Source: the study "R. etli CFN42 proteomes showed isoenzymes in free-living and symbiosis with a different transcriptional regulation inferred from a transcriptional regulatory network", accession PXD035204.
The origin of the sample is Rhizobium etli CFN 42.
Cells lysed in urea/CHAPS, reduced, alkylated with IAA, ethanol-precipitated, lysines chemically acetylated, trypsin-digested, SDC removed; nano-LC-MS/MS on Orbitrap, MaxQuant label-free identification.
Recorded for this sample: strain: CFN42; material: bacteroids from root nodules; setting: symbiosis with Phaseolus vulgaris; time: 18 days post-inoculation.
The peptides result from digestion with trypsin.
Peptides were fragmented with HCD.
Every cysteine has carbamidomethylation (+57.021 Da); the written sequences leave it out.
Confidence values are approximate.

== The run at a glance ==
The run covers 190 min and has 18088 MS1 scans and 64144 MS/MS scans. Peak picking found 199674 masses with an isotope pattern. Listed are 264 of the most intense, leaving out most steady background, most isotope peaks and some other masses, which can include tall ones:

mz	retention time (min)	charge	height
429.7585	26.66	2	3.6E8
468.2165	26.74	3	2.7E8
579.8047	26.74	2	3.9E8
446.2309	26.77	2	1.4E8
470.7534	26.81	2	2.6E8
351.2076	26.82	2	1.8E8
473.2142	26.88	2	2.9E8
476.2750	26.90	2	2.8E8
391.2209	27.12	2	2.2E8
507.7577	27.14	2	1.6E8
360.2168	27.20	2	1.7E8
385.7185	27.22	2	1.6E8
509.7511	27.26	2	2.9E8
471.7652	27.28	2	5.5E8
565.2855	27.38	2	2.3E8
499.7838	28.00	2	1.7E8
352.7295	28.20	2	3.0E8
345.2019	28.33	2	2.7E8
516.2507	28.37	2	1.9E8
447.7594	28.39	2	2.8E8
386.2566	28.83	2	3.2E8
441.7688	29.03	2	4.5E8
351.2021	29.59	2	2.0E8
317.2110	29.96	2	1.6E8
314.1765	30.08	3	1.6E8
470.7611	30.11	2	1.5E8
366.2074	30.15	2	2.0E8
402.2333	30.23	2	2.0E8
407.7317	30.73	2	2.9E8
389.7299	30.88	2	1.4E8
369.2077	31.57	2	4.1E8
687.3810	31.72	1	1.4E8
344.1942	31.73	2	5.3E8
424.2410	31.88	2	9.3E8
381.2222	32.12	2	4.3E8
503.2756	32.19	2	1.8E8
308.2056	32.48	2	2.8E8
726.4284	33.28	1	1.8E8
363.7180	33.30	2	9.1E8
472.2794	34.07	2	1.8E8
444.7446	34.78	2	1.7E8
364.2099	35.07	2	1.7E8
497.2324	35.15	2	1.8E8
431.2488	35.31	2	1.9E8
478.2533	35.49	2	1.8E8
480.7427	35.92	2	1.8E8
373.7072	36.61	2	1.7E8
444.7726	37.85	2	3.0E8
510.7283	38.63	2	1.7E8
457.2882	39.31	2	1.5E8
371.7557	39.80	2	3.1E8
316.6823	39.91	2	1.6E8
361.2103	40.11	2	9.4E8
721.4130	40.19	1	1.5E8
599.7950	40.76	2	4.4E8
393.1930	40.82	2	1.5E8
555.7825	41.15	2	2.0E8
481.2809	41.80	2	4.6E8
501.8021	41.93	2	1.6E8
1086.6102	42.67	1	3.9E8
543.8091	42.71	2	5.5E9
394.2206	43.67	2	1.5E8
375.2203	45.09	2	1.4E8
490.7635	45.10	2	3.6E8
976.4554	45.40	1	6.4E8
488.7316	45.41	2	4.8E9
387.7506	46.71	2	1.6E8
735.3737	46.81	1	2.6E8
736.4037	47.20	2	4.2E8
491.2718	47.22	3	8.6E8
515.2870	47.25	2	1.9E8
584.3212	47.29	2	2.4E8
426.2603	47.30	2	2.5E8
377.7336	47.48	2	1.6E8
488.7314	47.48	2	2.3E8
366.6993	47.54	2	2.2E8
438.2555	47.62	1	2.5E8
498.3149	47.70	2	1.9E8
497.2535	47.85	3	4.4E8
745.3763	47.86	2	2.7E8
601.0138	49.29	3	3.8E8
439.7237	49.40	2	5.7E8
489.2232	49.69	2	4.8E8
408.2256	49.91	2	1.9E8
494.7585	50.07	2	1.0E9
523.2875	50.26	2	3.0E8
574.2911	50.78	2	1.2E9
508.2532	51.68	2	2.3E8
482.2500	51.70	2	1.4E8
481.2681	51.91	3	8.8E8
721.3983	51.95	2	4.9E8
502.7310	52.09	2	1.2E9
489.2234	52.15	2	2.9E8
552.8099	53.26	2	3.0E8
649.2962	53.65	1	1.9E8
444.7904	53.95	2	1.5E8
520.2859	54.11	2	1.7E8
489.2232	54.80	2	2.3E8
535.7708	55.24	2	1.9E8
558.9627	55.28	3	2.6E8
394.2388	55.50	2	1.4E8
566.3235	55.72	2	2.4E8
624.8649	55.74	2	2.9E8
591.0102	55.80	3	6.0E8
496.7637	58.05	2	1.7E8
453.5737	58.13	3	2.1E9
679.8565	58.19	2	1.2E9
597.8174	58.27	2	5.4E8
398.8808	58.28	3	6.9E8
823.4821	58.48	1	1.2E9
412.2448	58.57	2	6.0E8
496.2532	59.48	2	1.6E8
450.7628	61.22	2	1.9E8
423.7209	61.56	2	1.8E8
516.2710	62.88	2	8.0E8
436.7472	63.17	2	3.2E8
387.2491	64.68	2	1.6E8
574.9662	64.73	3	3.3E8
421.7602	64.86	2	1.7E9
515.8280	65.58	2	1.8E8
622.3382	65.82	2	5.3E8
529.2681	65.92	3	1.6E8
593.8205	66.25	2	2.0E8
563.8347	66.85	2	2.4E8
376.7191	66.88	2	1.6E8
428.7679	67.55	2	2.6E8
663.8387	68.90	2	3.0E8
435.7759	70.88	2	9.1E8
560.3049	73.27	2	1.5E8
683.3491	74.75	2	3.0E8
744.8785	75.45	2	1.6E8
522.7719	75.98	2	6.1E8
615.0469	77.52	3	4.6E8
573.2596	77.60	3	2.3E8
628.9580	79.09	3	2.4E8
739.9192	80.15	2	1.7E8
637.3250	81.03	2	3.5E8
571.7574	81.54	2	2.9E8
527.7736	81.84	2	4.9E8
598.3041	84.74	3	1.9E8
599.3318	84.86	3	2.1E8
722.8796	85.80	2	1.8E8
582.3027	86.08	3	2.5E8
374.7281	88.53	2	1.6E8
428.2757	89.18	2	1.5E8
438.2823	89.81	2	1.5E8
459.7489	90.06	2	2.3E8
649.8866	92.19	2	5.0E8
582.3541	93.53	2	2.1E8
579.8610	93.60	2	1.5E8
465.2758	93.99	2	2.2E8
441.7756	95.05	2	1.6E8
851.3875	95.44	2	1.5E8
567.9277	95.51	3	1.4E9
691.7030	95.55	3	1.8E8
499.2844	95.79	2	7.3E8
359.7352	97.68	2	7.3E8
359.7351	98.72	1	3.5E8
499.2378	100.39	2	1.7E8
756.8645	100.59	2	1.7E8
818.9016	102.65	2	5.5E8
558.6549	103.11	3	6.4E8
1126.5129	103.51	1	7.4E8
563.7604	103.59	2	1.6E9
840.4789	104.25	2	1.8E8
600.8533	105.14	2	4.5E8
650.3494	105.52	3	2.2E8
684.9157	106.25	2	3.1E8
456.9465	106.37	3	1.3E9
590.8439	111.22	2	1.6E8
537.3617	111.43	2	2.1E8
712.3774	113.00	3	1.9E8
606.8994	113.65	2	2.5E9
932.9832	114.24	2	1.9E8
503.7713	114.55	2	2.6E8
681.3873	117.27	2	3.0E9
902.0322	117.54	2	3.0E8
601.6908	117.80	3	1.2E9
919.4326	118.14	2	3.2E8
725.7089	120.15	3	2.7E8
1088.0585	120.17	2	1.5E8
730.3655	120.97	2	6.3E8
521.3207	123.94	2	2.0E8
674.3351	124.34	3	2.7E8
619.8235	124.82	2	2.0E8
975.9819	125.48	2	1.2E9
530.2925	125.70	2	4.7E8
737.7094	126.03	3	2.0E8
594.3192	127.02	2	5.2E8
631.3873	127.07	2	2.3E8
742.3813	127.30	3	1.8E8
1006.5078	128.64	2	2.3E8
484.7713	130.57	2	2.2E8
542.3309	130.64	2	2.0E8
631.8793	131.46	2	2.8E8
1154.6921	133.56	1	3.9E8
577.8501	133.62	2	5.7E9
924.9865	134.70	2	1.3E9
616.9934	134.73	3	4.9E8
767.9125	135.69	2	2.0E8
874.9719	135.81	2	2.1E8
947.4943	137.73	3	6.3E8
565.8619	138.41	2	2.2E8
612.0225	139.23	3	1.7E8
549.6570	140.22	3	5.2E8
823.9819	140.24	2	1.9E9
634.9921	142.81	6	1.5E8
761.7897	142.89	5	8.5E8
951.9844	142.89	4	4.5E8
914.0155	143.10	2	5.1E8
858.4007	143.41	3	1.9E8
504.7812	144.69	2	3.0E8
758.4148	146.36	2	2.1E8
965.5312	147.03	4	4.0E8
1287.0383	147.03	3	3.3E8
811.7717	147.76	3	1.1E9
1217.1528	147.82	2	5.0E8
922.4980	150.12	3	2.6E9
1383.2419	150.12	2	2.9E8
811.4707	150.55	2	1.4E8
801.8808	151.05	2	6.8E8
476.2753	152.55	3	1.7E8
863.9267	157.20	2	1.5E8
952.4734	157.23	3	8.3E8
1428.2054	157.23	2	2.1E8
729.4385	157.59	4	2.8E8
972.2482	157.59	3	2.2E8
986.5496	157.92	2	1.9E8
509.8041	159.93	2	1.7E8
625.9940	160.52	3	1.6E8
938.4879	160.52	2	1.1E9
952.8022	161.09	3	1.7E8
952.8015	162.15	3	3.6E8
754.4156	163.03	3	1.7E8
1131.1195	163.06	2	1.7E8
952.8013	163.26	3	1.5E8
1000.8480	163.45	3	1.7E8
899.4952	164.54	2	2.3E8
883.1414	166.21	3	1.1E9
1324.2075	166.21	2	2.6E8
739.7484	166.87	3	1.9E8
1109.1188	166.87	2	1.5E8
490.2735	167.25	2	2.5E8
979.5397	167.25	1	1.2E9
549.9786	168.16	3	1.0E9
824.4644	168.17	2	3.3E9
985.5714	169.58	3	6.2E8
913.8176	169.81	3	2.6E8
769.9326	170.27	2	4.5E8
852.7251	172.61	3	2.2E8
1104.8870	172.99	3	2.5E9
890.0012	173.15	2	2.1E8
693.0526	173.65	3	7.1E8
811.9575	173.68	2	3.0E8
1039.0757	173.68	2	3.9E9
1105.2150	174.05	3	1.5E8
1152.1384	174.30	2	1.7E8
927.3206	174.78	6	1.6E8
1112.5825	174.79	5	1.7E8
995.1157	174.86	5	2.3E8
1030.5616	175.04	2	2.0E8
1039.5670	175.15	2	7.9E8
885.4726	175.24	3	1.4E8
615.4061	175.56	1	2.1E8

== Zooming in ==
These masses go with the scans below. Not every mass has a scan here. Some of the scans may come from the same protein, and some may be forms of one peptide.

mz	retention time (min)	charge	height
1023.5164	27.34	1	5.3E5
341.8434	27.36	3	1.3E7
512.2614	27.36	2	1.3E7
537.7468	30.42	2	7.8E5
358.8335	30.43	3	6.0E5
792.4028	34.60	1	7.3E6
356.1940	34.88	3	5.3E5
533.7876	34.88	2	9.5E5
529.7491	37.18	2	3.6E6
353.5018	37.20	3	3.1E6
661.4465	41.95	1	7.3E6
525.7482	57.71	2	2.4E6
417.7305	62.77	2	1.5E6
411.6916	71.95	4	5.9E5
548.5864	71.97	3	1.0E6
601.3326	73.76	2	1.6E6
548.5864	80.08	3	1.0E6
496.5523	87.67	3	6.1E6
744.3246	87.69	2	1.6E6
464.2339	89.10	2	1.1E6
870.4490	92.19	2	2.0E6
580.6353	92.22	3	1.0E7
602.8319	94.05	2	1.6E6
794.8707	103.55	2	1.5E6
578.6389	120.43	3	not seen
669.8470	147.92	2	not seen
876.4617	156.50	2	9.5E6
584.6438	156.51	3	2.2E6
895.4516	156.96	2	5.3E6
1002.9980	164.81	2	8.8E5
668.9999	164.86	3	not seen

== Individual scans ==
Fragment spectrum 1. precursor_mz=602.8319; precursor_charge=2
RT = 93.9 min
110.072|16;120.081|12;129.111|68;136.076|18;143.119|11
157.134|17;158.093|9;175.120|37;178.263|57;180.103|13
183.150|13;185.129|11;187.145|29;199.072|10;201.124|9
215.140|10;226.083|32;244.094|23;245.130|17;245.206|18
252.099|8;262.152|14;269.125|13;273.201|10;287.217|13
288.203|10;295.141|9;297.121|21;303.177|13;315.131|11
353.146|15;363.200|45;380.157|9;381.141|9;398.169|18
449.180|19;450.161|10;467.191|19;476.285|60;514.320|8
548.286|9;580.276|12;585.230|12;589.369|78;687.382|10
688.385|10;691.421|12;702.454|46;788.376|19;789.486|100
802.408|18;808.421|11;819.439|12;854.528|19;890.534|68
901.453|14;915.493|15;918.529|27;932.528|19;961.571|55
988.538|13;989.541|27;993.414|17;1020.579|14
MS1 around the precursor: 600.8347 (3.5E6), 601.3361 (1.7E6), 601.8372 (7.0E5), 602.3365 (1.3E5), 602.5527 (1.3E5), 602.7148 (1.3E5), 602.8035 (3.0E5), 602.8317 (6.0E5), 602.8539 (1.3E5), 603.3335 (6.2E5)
Annotation: y1-NH3 = 158.093 | y1 = 175.120 | internal IT-CO = 187.145 | internal SL = 201.124 | internal IT = 215.140 | b2-H2O = 226.083 | b2 = 244.094 | y2 = 262.152 | b3-H2O = 297.121 | b3 = 315.131 | y3 = 363.200 | b4-H2O = 398.169 | y4 = 476.285 | y5 = 589.369 | y6 = 702.454 | y7 = 789.486 | y8 = 890.534 | y9 = 961.571
Interpretation: ENATSLLITSR
Reliability: 0.99

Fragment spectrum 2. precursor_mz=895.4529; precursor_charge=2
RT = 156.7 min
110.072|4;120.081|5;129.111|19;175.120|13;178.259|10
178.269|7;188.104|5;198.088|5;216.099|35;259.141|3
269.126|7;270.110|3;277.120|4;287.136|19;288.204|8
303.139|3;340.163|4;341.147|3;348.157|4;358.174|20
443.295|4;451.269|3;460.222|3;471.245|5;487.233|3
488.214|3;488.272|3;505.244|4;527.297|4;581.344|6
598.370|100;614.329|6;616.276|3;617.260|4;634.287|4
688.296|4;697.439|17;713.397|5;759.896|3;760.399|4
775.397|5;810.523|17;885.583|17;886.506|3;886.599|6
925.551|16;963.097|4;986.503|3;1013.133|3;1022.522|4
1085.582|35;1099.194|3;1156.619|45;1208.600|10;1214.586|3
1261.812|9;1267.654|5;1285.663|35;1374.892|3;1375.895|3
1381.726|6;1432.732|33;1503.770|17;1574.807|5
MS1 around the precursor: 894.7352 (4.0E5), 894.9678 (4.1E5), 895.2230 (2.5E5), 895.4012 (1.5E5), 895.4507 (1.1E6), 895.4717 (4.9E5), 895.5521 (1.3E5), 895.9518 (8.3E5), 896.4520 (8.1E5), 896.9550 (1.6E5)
Annotation: Imm-F = 120.081 | y1 = 175.120 | a2 = 188.104 | b2-H2O = 198.088 | b2 = 216.099 | a3 = 259.141 | b3-H2O = 269.126 | b3-NH3 = 270.110 | internal FE = 277.120 | b3 = 287.136 | y2 = 288.204 | b4-H2O = 340.163 | b4-NH3 = 341.147 | internal AFE = 348.157 | b4 = 358.174 | b5-H2O = 487.233 | b5-NH3 = 488.214 | b5 = 505.244 | y5-NH3 = 581.344 | y5 = 598.370 | b6-H2O = 616.276 | b6-NH3 = 617.260 | b6 = 634.287 | b7-NH3 = 688.296 | y6 = 697.439 | y7 = 810.523 | y8 = 925.551 | y9 = 1085.582 | y10 = 1156.619 | y11-H2O = 1267.654 | y11 = 1285.663 | y12 = 1432.732 | y13 = 1503.770 | y14 = 1574.807
Interpretation: NTAAFEACDLVPNVLR
Reliability: 0.99

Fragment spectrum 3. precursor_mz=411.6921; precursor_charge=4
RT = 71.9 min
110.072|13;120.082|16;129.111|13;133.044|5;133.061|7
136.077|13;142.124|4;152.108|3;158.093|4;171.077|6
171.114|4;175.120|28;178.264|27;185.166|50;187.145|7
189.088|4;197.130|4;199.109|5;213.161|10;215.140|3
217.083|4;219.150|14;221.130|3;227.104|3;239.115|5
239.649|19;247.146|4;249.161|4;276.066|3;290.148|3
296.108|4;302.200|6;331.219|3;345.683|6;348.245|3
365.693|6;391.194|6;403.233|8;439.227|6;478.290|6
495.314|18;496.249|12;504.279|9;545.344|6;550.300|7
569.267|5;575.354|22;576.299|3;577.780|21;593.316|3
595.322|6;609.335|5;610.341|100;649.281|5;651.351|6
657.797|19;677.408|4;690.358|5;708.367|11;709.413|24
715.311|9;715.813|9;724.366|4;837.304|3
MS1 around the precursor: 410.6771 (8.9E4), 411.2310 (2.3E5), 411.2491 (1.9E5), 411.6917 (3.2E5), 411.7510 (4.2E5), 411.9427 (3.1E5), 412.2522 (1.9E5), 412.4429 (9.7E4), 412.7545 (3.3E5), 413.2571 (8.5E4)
Annotation: Imm-H = 110.072 | Imm-F = 120.082 | Imm-C(cam) = 133.044 | Imm-Y = 136.077 | y1-NH3 = 158.093 | y1 = 175.120 | a2 = 187.145 | b2-H2O = 197.130 | b2 = 215.140 | y3++ = 239.649 | y2 = 331.219 | y5++ = 365.693 | y6++ = 439.227 | y3 = 478.290 | y7++ = 496.249 | y8-NH3++ = 569.267 | y8++ = 577.780 | y4 = 593.316 | y9-NH3++ = 649.281 | y9++ = 657.797 | y10++ = 715.311 | y10++ 13C = 715.813
Interpretation: LTDCYNFHDFRR
Reliability: 0.99

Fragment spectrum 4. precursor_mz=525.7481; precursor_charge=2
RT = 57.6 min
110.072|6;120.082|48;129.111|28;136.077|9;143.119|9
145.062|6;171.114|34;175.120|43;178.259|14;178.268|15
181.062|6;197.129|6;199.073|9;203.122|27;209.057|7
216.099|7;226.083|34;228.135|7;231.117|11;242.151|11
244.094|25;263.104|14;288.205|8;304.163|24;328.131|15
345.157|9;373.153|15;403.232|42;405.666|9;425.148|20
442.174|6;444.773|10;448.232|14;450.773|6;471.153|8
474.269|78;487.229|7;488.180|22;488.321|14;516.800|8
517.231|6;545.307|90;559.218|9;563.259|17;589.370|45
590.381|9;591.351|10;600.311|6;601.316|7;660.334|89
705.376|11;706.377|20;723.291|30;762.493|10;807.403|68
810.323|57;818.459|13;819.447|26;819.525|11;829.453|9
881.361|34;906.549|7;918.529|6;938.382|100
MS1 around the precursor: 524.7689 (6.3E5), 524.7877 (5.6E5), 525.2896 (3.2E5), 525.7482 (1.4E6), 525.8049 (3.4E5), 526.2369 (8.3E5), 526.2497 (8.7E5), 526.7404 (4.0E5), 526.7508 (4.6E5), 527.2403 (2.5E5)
Annotation: Imm-F = 120.082 | internal AV-CO = 143.119 | internal AV = 171.114 | y1 = 175.120 | a2 = 216.099 | b2-H2O = 226.083 | internal AAV = 242.151 | b2 = 244.094 | internal FD = 263.104 | y2 = 304.163 | b3-H2O = 373.153 | y3 = 403.232 | y4 = 474.269 | b4-H2O = 488.180 | precursor-NH3++ = 517.231 | y5 = 545.307 | b5-H2O = 559.218 | y6 = 660.334 | y7 = 807.403
Interpretation: ENFDAAVER
Reliability: 0.99

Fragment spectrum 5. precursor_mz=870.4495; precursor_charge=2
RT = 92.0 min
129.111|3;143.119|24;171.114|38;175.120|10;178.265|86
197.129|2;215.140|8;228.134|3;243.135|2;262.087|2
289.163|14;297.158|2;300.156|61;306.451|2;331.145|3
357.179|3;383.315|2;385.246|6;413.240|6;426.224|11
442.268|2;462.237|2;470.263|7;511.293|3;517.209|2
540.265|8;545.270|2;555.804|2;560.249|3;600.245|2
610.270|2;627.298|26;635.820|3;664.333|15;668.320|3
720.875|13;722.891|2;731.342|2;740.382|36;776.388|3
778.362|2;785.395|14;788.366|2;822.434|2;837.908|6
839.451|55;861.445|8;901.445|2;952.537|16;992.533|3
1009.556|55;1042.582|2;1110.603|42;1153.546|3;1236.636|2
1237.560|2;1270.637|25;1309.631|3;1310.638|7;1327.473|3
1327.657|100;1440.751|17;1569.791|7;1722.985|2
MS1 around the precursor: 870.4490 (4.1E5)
Annotation: a2 = 143.119 | b2 = 171.114 | y1 = 175.120 | internal EI-CO = 215.140 | internal EI = 243.135 | internal CT = 262.087 | y3 = 289.163 | b3 = 300.156 | internal IGC = 331.145 | a4 = 385.246 | b4 = 413.240 | y4 = 426.224 | a5 = 442.268 | b5 = 470.263 | y5 = 540.265 | y11++ = 555.804 | y6-NH3 = 610.270 | y6 = 627.298 | y12++ = 635.820 | y13++ = 664.333 | y14++ = 720.875 | b7 = 731.342 | y7 = 740.382 | y15-H2O++ = 776.388 | y15++ = 785.395 | b8 = 788.366 | y8 = 839.451 | precursor-H2O++ = 861.445 | b9 = 901.445 | y9 = 952.537 | y10-NH3 = 992.533 | y10 = 1009.556 | y11 = 1110.603 | y12 = 1270.637 | y13-NH3 = 1310.638 | y13 = 1327.657 | y14 = 1440.751 | y15 = 1569.791
Interpretation: AVEIGCTGIVLSNHGGR
Reliability: 0.99

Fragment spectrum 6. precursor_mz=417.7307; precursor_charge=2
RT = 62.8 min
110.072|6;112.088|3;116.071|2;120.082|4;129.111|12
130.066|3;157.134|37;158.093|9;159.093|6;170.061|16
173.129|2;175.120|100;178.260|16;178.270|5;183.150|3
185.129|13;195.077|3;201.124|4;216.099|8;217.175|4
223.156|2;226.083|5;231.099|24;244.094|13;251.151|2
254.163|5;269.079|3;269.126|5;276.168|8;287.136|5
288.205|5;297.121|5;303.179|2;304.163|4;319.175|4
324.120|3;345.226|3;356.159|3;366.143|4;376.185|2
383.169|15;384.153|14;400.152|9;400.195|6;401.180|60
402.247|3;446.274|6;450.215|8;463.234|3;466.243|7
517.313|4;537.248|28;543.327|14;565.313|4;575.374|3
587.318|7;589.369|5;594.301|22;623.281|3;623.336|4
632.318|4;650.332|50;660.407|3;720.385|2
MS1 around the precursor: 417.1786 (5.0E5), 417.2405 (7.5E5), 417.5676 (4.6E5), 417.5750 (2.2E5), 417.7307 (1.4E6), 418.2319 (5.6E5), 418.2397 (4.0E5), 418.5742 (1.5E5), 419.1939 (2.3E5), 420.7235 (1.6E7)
Annotation: Imm-R-NH3 = 112.088 | a2 = 157.134 | y1-NH3 = 158.093 | y1 = 175.120 | b2 = 185.129 | y5++ = 269.126 | y3 = 319.175 | y4 = 450.215 | y5 = 537.248 | y6-H2O = 632.318 | y6 = 650.332
Interpretation: AILSMGSR
Reliability: 0.80
Other candidates: anything else 0.20

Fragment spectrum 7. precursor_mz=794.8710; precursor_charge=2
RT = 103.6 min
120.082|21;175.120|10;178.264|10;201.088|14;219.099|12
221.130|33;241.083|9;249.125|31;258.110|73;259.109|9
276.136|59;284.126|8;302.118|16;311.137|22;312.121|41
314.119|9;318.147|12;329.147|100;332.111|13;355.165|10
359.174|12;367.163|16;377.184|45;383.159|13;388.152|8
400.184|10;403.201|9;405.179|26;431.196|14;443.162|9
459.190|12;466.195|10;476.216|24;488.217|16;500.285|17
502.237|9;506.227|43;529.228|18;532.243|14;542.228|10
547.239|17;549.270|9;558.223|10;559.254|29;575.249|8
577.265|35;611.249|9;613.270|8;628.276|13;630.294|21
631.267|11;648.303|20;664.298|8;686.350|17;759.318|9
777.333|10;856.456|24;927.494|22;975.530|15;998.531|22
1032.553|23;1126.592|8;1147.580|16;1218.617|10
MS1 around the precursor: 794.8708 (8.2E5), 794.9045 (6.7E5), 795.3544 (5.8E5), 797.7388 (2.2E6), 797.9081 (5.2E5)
Annotation: y1 = 175.120 | b3 = 332.111 | y4 = 500.285 | y6 = 686.350 | y8 = 856.456 | y9 = 927.494 | y10 = 998.531 | y11 = 1126.592
Interpretation: DTDMQAAGLGEPIDR
Reliability: 0.90

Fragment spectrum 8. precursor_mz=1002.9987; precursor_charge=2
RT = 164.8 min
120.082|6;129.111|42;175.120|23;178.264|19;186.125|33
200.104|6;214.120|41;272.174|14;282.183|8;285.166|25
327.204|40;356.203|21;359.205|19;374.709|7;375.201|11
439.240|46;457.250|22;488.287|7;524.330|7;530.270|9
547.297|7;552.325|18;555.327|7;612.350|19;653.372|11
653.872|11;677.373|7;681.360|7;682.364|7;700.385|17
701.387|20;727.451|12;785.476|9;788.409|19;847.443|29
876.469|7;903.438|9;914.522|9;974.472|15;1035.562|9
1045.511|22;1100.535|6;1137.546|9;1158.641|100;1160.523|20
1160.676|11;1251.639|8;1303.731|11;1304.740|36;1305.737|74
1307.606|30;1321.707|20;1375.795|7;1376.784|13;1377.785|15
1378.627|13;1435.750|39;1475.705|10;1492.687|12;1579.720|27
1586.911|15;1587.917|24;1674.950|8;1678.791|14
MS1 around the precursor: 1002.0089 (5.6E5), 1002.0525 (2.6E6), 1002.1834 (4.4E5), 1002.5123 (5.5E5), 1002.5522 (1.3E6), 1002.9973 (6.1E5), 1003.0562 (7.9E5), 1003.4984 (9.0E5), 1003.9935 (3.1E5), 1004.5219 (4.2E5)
Annotation: Imm-F = 120.082 | y1 = 175.120 | a2 = 186.125 | b2 = 214.120 | b3 = 327.204 | y3 = 375.201 | y4 = 488.287 | b7-NH3 = 681.360 | y6 = 788.409 | y7 = 903.438 | y8 = 974.472 | y9 = 1045.511 | y11 = 1307.606 | y13 = 1492.687 | y14 = 1579.720 | y15 = 1678.791
Interpretation: NVIVSNAFDAADNWIAER
Reliability: 0.99

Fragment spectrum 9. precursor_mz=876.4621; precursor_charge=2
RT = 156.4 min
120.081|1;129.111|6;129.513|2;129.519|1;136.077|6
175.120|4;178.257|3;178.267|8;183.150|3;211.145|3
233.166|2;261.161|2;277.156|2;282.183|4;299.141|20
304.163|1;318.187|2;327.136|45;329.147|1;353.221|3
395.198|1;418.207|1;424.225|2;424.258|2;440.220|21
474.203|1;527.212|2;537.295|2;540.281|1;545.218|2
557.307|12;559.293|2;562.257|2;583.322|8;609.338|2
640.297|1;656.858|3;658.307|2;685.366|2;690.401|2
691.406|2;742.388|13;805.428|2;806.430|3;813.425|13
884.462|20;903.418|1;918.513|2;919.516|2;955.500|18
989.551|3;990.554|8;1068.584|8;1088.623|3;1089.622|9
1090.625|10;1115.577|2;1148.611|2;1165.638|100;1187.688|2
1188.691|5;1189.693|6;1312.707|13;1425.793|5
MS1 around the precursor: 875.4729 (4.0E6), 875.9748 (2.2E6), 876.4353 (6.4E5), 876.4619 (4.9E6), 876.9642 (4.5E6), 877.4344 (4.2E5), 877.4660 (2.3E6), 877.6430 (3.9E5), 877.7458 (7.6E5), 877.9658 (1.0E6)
Annotation: Imm-F = 120.081 | Imm-Y = 136.077 | y1 = 175.120 | internal PL-CO = 183.150 | internal PL = 211.145 | internal LF-CO = 233.166 | internal LF = 261.161 | internal YL = 277.156 | internal PLA = 282.183 | a2 = 299.141 | y2 = 304.163 | b2 = 327.136 | internal PLAA = 353.221 | internal YLF = 424.225 | internal PLAAA = 424.258 | b3 = 440.220 | y5-NH3 = 540.281 | y5 = 557.307 | y12++ = 583.322 | y13++ = 656.858 | y6 = 685.366 | y7 = 742.388 | y8 = 813.425 | y9 = 884.462 | y10 = 955.500 | y11 = 1068.584 | y12-NH3 = 1148.611 | y12 = 1165.638 | y13 = 1312.707 | y14 = 1425.793
Interpretation: YYLFPLAAAGQPGVER
Reliability: 0.99

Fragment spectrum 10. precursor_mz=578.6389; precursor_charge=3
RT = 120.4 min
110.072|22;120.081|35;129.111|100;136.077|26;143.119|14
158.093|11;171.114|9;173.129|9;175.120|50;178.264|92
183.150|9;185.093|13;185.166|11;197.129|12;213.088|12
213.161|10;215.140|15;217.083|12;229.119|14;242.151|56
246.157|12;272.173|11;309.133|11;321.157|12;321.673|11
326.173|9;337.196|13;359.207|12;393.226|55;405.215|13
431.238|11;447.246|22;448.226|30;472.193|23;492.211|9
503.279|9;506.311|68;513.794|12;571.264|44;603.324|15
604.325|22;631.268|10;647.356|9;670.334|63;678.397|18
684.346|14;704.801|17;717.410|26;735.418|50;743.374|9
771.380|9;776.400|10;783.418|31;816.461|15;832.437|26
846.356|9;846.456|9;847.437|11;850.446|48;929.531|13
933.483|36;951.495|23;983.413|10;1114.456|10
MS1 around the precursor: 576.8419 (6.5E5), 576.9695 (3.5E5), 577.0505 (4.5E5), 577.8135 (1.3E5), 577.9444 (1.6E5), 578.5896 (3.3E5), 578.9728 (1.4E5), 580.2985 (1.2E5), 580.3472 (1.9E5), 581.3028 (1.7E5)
Annotation: Imm-H = 110.072 | Imm-F = 120.081 | Imm-Y = 136.077 | y1-NH3 = 158.093 | y1 = 175.120 | internal VL-CO = 185.166 | internal LT-H2O = 197.129 | internal VL = 213.161 | internal LT = 215.140 | internal TD = 217.083 | y2 = 246.157 | b3 = 309.133 | y7-H2O++ = 359.207 | y3 = 393.226 | b4 = 472.193 | y4 = 506.311 | b5 = 571.264 | b6 = 670.334 | y6 = 678.397 | y7-H2O = 717.410 | y7 = 735.418 | b7 = 783.418 | y8-H2O = 832.437 | y8 = 850.446 | y9-H2O = 933.483 | y9 = 951.495
Interpretation: GNHYVVLTDGTAIFAR
Reliability: 0.99

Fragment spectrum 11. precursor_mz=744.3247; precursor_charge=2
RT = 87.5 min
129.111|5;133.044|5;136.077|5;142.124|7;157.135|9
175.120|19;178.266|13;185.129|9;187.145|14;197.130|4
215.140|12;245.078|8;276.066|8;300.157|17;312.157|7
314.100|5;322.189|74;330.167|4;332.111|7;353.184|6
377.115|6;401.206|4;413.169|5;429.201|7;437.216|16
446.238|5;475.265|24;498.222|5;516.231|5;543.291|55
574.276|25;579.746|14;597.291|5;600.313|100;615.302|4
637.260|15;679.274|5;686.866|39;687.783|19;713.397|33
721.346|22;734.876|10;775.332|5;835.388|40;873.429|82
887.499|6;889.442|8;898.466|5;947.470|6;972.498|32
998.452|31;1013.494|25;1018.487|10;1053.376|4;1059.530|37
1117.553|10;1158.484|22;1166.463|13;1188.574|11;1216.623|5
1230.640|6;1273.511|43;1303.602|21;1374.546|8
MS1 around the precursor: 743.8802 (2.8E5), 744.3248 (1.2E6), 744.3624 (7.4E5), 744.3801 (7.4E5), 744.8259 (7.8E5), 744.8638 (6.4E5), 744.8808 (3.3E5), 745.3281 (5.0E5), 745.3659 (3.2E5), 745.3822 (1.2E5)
Against scan 3, this peptide measures about 156.10 Da lighter. The peaks in common include that scan's b2 and y1. Shifted by that mass, divided by the ion's charge: that scan's y3 to 322.189 (y2 here), y4 to 437.216 (y3 here), y9++ to 579.746 (y8++ here), y10++ to 637.260 (y9++ here).
Annotation: Imm-C(cam) = 133.044 | Imm-Y = 136.077 | y1 = 175.120 | a2 = 187.145 | b2-H2O = 197.130 | b2 = 215.140 | b3-H2O = 312.157 | y2 = 322.189 | b3 = 330.167 | internal TDC = 377.115 | y3 = 437.216 | y4 = 574.276 | y8++ = 579.746 | y9++ = 637.260 | y10-NH3++ = 679.274 | y10++ = 687.783 | y5 = 721.346 | y6 = 835.388 | y7 = 998.452 | y8 = 1158.484 | b9 = 1166.463 | y9 = 1273.511
Interpretation: LTDCYNFHDFR
Reliability: 0.99

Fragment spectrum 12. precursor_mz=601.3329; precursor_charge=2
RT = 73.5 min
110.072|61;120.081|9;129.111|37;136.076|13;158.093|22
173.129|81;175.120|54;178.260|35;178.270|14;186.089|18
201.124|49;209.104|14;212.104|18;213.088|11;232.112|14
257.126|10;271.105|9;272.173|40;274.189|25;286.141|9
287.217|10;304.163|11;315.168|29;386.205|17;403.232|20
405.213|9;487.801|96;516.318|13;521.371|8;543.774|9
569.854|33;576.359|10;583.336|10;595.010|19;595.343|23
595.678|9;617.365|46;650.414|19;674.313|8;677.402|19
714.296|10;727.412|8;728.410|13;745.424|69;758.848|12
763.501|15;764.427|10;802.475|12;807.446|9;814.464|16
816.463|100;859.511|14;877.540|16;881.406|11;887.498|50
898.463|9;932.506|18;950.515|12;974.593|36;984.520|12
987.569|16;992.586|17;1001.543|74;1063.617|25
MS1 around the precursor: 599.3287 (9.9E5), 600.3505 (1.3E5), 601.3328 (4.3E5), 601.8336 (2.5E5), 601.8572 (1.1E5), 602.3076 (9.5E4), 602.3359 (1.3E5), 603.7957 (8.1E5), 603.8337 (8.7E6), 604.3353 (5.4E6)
Annotation: y1-NH3 = 158.093 | a2 = 173.129 | y1 = 175.120 | internal NA = 186.089 | b2 = 201.124 | internal NAA = 257.126 | y2 = 304.163 | b3 = 315.168 | b4 = 386.205 | y3 = 403.232 | y4 = 516.318 | y5 = 617.365 | y6-H2O = 727.412 | y6 = 745.424 | y7 = 816.463 | y8 = 887.498 | y9-NH3 = 984.520 | y9 = 1001.543
Interpretation: SLNAAQTIVER
Reliability: 0.99

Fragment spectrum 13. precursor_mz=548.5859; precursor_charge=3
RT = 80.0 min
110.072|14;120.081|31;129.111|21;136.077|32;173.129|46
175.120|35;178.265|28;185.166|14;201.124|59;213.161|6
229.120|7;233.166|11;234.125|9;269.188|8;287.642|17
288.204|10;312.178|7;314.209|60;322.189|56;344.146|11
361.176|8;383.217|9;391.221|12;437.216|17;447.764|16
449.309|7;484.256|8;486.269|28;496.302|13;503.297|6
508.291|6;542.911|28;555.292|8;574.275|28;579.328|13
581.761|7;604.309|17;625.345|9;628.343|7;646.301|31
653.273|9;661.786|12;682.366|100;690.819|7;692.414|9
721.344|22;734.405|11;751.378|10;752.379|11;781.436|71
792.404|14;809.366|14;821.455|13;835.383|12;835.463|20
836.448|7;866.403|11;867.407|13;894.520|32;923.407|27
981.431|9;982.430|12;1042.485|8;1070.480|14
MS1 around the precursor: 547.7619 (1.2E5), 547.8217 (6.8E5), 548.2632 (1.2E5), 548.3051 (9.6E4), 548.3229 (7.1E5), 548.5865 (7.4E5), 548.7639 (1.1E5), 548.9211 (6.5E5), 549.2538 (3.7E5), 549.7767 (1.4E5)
Relative to scan 11, the neutral mass is about 156.10 Da heavier. The peaks in common include that scan's y1, y2, y3, y4, y5 and y6. Moved by the same mass: scan 11's b3 to 486.269 (b4 here).
Annotation: Imm-H = 110.072 | Imm-F = 120.081 | Imm-Y = 136.077 | y1 = 175.120 | y4++ = 287.642 | y2 = 322.189 | y5++ = 361.176 | y3 = 437.216 | b4 = 486.269 | precursor-NH3+++ = 542.911 | y4 = 574.275 | b5 = 646.301 | b10-NH3++ = 653.273 | b10++ = 661.786 | y5 = 721.344 | b6 = 809.366 | y6 = 835.383 | b7 = 923.407 | y7-NH3 = 981.431 | a8 = 1042.485 | b8 = 1070.480
Interpretation: RLTDCYNFHDFR
Reliability: 0.99
Probably mixed in: SLLVGELAHR, 2+, precursor 547.82. Ions: b2 = 201.124 | y2 = 312.178 | b3 = 314.209 | y3 = 383.217 | y4 = 496.302 | y5 = 625.345 | y6 = 682.366 | y7 = 781.436 | y8 = 894.520

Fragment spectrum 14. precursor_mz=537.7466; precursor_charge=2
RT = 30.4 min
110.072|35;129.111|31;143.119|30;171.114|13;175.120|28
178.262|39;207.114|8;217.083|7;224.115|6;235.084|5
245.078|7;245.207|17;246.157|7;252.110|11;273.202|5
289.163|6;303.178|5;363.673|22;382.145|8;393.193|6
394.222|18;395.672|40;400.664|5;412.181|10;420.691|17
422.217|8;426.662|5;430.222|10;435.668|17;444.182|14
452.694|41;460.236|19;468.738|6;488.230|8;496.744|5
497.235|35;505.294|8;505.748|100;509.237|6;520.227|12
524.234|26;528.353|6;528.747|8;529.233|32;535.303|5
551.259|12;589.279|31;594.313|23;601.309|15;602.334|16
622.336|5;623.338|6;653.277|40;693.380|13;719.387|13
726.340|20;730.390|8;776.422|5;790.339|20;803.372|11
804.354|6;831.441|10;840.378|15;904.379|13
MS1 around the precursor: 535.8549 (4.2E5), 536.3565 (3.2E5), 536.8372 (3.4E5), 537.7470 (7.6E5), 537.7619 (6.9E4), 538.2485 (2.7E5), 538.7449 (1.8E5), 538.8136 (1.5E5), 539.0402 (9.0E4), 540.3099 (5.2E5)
Annotation: Imm-H = 110.072 | a2 = 143.119 | b2 = 171.114 | y1 = 175.120 | y2 = 246.157 | y6-CH4SO++ = 363.673 | y3 = 393.193 | a4 = 394.222 | y6++ = 395.672 | b4 = 422.217 | y7-NH3++ = 444.182 | y7++ = 452.694 | y4-CH4SO = 460.236 | precursor-CH4SO++ = 505.748 | y8++ = 509.237 | y4 = 524.234 | precursor-NH3++ = 529.233 | b5 = 551.259 | y5-CH4SO = 589.279 | y5 = 653.277 | y6-CH4SO = 726.340 | y6 = 790.339 | y7-CH4SO = 840.378 | y7 = 904.379
Interpretation: GLNHEMM[Oxidation]AR
Reliability: 0.90
Other candidates: GLNHEM[Oxidation]MAR 0.05
The peaks do not settle the modification site.

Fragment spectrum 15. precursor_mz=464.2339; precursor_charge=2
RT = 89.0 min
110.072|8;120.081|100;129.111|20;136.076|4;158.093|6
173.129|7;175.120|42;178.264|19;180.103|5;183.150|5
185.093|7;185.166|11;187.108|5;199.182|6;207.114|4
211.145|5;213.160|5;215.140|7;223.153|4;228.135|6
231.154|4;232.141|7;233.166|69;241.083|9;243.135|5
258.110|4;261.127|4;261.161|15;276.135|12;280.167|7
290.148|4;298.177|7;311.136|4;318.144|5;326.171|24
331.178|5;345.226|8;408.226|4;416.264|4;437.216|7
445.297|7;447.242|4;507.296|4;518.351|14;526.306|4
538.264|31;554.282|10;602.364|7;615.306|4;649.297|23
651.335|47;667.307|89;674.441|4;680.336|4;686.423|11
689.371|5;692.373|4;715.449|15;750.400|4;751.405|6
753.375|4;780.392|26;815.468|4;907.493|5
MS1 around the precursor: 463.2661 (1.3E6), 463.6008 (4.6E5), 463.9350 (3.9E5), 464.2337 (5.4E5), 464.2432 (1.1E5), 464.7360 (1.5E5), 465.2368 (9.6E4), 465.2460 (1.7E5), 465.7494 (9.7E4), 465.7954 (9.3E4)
Annotation: Imm-F = 120.081 | y1-NH3 = 158.093 | y1 = 175.120 | internal LE-CO = 215.140 | a2 = 233.166 | internal LE = 243.135 | b2 = 261.161 | y2 = 290.148 | y3 = 437.216 | y4 = 538.264 | y5-H2O = 649.297 | y5 = 667.307 | y6 = 780.392
Interpretation: FLETFDR
Reliability: 0.99

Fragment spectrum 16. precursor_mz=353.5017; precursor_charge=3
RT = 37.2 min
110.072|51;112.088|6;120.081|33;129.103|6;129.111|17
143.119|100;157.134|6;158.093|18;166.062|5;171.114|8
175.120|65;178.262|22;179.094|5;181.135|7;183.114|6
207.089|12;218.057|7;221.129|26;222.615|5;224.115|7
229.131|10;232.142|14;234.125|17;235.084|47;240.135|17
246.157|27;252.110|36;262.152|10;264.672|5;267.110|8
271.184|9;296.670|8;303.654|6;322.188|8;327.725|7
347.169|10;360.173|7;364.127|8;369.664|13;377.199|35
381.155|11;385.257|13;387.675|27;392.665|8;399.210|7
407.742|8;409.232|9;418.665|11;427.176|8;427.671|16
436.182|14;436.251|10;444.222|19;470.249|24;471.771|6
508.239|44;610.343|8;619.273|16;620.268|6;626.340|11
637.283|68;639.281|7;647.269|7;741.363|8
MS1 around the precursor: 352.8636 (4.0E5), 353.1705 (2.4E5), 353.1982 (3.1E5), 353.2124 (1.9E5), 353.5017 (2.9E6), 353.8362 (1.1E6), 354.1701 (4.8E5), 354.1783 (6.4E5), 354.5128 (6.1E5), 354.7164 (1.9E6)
Against scan 14, this peptide measures about 16.00 Da lighter. Recurring here: that scan's b2, y1 and y2. Moved by the same mass, divided by the ion's charge: that scan's y3 to 377.199, y4 to 508.239, y5 to 637.283, y6++ to 387.675.
Annotation: Imm-H = 110.072 | Imm-R-NH3 = 112.088 | a2 = 143.119 | y1-NH3 = 158.093 | b2 = 171.114 | y1 = 175.120 | internal NH-CO = 224.115 | y2-NH3 = 229.131 | y2 = 246.157 | internal NH = 252.110 | internal HE = 267.110 | y3-NH3 = 360.173 | y3 = 377.199 | internal NHE = 381.155 | y6++ = 387.675 | y7-NH3++ = 436.182 | y4 = 508.239 | y5-H2O = 619.273 | y5 = 637.283
Interpretation: GLNHEMMAR
Reliability: 0.99

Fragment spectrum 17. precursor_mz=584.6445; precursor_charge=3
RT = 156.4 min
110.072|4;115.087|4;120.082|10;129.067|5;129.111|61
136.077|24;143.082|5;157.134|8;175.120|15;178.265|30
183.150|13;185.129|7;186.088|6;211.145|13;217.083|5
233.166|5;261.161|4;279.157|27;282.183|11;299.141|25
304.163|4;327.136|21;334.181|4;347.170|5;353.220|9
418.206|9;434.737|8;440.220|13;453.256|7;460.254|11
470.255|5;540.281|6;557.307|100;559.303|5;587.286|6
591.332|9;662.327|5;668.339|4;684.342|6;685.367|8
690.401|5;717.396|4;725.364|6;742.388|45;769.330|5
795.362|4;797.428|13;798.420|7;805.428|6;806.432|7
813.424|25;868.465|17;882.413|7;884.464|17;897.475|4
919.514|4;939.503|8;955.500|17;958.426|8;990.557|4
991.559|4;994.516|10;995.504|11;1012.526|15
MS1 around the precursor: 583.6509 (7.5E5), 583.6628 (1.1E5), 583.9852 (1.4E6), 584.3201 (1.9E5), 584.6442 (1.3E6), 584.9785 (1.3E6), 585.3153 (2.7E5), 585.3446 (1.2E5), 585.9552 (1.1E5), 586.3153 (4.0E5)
Same neutral mass as scan 9, in a different charge state and at about the same time. Shared peaks include scan 9's y1, y2, y5, y6, y7, y8, y9 and y10.
Annotation: internal AA-CO = 115.087 | Imm-F = 120.082 | internal AG = 129.067 | Imm-Y = 136.077 | internal AA = 143.082 | internal LA-CO = 157.134 | y1 = 175.120 | internal PL-CO = 183.150 | internal LA = 185.129 | internal GQ = 186.088 | internal PL = 211.145 | internal LF-CO = 233.166 | internal LF = 261.161 | y5++ = 279.157 | internal PLA = 282.183 | a2 = 299.141 | y2 = 304.163 | b2 = 327.136 | y6-H2O++ = 334.181 | internal PLAA = 353.220 | b3 = 440.220 | y4 = 460.254 | y5-NH3 = 540.281 | y5 = 557.307 | b4 = 587.286 | y6-NH3 = 668.339 | b5 = 684.342 | y6 = 685.367 | y7-NH3 = 725.364 | y7 = 742.388 | b6 = 797.428 | y8 = 813.424 | b7 = 868.465 | y9 = 884.464 | b8 = 939.503 | y10 = 955.500
Interpretation: YYLFPLAAAGQPGVER
Reliability: 0.99

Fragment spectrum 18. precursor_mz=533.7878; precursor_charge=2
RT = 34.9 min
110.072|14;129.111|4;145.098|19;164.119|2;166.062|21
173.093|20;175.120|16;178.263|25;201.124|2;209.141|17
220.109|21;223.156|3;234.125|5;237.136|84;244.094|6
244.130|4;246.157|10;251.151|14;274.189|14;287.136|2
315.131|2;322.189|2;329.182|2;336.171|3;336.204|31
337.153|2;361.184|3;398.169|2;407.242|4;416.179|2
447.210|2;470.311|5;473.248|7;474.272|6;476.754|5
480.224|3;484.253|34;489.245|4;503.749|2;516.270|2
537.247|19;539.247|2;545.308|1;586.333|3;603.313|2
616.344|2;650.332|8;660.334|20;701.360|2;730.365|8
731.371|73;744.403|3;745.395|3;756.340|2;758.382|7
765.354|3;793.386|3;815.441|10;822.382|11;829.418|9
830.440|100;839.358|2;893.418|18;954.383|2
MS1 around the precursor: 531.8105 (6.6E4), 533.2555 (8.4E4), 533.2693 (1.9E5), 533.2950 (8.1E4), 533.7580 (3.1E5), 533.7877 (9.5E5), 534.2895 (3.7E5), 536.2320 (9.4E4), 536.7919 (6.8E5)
Annotation: Imm-H = 110.072 | y1 = 175.120 | a2 = 209.141 | b2 = 237.136 | y2 = 274.189 | b3 = 336.204 | b4 = 407.242 | y4 = 474.272 | y9++ = 484.253 | y5 = 603.313 | y6 = 660.334 | y7 = 731.371 | b8 = 793.386 | y8 = 830.440
Interpretation: VHVAGEAEVR
Reliability: 0.99
Probably mixed in: TAAGDLGGTM[Oxidation]R, 2+, precursor 533.26. Ions: b2 = 173.093 | b3 = 244.130 | b5 = 416.179 | y4 = 480.224 | y5 = 537.247 | y6 = 650.332 | y7 = 765.354 | y8 = 822.382 | y9 = 893.418

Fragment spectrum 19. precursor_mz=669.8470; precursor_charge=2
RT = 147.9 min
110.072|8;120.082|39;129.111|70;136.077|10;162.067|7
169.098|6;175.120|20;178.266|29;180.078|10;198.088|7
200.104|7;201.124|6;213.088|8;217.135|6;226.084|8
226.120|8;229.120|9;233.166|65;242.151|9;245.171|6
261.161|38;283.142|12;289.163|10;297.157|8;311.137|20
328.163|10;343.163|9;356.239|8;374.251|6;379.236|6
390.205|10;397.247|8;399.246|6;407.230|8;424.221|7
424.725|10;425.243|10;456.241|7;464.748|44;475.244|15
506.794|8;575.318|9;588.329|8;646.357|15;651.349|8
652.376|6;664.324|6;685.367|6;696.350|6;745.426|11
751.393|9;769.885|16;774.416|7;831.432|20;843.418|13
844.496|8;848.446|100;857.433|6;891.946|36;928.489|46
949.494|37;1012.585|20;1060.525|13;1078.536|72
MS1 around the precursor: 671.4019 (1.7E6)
Annotation: Imm-F = 120.082 | Imm-Y = 136.077 | y1 = 175.120 | a2 = 233.166 | b2 = 261.161 | y3 = 289.163 | b3 = 390.205 | y7++ = 424.725 | y4 = 475.244 | y5 = 588.329 | y6 = 751.393 | y7 = 848.446 | y8 = 949.494 | y9-H2O = 1060.525 | y9 = 1078.536
Interpretation: FLETPYLWGGR
Reliability: 0.99

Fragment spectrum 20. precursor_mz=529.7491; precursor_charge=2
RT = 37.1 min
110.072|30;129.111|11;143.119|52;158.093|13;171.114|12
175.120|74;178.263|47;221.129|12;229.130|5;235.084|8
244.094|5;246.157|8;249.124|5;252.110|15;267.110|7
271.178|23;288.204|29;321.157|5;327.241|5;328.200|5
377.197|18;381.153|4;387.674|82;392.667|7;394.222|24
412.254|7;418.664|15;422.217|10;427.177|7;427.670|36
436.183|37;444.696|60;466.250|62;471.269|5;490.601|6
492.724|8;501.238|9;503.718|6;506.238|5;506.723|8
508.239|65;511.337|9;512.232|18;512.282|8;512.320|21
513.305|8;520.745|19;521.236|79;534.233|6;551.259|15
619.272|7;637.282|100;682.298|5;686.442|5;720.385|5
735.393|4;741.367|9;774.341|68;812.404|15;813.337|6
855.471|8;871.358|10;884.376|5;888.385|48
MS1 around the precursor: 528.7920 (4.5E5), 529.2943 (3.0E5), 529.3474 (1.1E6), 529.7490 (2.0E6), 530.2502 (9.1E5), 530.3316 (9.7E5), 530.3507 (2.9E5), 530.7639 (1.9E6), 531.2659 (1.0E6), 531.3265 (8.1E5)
Same neutral mass as scan 16, at another charge and at about the same time. The peaks in common include scan 16's b2, y1, y2, y3, y4, y5 and y6++.
Annotation: Imm-H = 110.072 | a2 = 143.119 | y1-NH3 = 158.093 | b2 = 171.114 | y1 = 175.120 | y2-NH3 = 229.130 | y2 = 246.157 | internal NH = 252.110 | internal HE = 267.110 | y3 = 377.197 | internal NHE = 381.153 | y6++ = 387.674 | a4 = 394.222 | b4 = 422.217 | y7-NH3++ = 436.183 | y7++ = 444.696 | y8-NH3++ = 492.724 | y8++ = 501.238 | y4 = 508.239 | precursor-H2O++ = 520.745 | precursor-NH3++ = 521.236 | b5-NH3 = 534.233 | b5 = 551.259 | y5-H2O = 619.272 | y5 = 637.282 | b6 = 682.298 | y6 = 774.341 | b7 = 813.337 | y7-NH3 = 871.358 | b8 = 884.376 | y7 = 888.385
Interpretation: GLNHEMMAR
Reliability: 0.99

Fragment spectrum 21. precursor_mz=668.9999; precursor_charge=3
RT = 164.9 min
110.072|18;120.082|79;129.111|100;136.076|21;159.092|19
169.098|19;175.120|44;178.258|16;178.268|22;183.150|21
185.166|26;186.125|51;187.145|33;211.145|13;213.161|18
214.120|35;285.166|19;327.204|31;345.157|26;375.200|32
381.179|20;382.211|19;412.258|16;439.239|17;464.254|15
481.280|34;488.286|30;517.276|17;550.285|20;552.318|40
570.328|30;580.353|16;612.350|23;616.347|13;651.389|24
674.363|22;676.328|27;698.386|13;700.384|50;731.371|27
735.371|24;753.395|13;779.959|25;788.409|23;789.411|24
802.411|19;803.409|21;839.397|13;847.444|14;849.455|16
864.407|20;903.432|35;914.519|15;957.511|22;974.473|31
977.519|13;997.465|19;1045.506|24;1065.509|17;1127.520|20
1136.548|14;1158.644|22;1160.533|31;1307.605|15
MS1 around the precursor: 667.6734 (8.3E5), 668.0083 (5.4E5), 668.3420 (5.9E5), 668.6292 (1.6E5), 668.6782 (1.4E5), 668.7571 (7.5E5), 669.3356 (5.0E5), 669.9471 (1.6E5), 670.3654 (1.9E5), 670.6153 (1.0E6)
The same neutral mass as scan 8, at another charge and at about the same time. The peaks in common include scan 8's y1, y3, y4, y6, y7, y8, y9 and y11.
Annotation: Imm-F = 120.082 | Imm-W = 159.092 | y1 = 175.120 | a2 = 186.125 | b2 = 214.120 | b3 = 327.204 | y3 = 375.200 | y4 = 488.286 | y5 = 674.363 | b7 = 698.386 | y6 = 788.409 | y7 = 903.432 | y8 = 974.473 | y9 = 1045.506 | y10 = 1160.533 | y11 = 1307.605
Interpretation: NVIVSNAFDAADNWIAER
Reliability: 0.99

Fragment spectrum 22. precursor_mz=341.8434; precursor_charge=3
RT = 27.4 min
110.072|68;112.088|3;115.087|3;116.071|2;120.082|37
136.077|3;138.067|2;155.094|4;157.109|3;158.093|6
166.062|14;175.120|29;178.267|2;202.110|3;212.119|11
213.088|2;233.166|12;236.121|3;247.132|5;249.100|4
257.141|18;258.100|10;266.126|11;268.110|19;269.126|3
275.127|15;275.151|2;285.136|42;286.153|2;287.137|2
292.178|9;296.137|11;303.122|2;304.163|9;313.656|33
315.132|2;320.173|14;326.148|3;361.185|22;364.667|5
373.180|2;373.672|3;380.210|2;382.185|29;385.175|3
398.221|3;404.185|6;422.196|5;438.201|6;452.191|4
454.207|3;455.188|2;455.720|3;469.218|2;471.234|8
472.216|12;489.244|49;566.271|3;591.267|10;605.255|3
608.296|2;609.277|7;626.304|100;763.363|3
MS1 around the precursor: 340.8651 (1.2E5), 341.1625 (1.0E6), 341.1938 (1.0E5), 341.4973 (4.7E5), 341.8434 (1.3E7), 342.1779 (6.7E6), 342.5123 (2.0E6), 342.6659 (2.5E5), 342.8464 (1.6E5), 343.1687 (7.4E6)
Annotation: Imm-H = 110.072 | Imm-R-NH3 = 112.088 | Imm-F = 120.082 | y1-H2O = 157.109 | y1-NH3 = 158.093 | y1 = 175.120 | a2 = 233.166 | y4-H2O++ = 236.121 | internal HH-CO = 247.132 | internal FH-CO = 257.141 | internal HQ = 266.126 | internal HH = 275.127 | internal FH = 285.136 | y2-H2O = 286.153 | y2-NH3 = 287.137 | y2 = 304.163 | y5++ = 313.656 | internal QGE = 315.132 | y3 = 361.185 | y6-H2O++ = 373.180 | y6-NH3++ = 373.672 | b3-H2O = 380.210 | y6++ = 382.185 | b3 = 398.221 | internal FHH = 422.196 | internal HQGE = 452.191 | y7++ = 455.720 | y4-H2O = 471.234 | y4-NH3 = 472.216 | y4 = 489.244 | y5-H2O = 608.296 | y5-NH3 = 609.277 | y5 = 626.304 | y6 = 763.363
Interpretation: LFHHQGER
Reliability: 0.99

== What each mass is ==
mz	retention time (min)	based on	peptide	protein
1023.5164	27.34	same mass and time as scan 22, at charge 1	LFHHQGER	lldD1
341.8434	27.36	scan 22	LFHHQGER	lldD1
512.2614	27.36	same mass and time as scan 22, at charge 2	LFHHQGER	lldD1
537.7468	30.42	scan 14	GLNHEMM[Oxidation]AR (site uncertain)	lldD1
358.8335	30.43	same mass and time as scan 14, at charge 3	GLNHEMM[Oxidation]AR (site uncertain)	lldD1
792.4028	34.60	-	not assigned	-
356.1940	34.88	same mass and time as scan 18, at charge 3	VHVAGEAEVR	Endopeptidase-related protein (Q2KDP5)
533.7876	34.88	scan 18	VHVAGEAEVR	Endopeptidase-related protein (Q2KDP5)
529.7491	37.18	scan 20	GLNHEMMAR	lldD1
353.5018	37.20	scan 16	GLNHEMMAR	lldD1
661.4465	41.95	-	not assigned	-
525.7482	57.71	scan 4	ENFDAAVER	Endopeptidase-related protein (Q2KDP5)
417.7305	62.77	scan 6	AILSMGSR (uncertain)	Endopeptidase-related protein (Q2KDP5), if the peptide is right
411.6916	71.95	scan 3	LTDCYNFHDFRR	lldD1
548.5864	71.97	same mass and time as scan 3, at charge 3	LTDCYNFHDFRR	lldD1
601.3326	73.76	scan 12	SLNAAQTIVER	DNA replication initiation ATPase protein (Q2KA43)
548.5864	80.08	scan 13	RLTDCYNFHDFR	lldD1
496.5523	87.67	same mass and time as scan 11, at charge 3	LTDCYNFHDFR	lldD1
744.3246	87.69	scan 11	LTDCYNFHDFR	lldD1
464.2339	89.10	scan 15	FLETFDR	RHE_CH02229
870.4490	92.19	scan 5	AVEIGCTGIVLSNHGGR	lldD1
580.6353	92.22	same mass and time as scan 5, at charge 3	AVEIGCTGIVLSNHGGR	lldD1
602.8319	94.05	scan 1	ENATSLLITSR	DNA replication initiation ATPase protein (Q2KA43)
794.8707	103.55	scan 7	DTDMQAAGLGEPIDR	Endopeptidase-related protein (Q2KDP5)
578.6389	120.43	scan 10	GNHYVVLTDGTAIFAR	Endopeptidase-related protein (Q2KDP5)
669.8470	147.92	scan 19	FLETPYLWGGR	Endopeptidase-related protein (Q2KDP5)
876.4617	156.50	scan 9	YYLFPLAAAGQPGVER	lldD1
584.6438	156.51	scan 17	YYLFPLAAAGQPGVER	lldD1
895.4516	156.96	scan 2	NTAAFEACDLVPNVLR	lldD1
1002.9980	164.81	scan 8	NVIVSNAFDAADNWIAER	RHE_CH02229
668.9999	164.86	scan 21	NVIVSNAFDAADNWIAER	RHE_CH02229

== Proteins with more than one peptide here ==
- Scans 1 and 12: 2 peptides of DNA replication initiation ATPase protein (RHE_CH01490, Q2KA43). These scans cover residues 123-133 and 196-206 of its 237 residues.
- Scans 2, 3, 5, 9, 11, 13, 14, 16, 17, 20 and 22: 8 peptides of L-lactate dehydrogenase (Cytochrome) protein (lldD1, Q2KD39). These scans cover residues 2-14, 41-56, 86-93, 138-146, 265-281 and 334-349 of its 382 residues.
- Scans 4, 7, 10, 18 and 19: 5 peptides of Endopeptidase-related protein (RHE_CH00217, Q2KDP5). These scans cover residues 130-155, 175-185, 210-224 and 261-269 of its 285 residues. Scan 6 may belong here too.
- Scans 8, 15 and 21: 2 peptides of UPF0178 protein RHE_CH02229 (RHE_CH02229, Q2K827). These scans cover residues 44-61 and 133-139 of its 155 residues.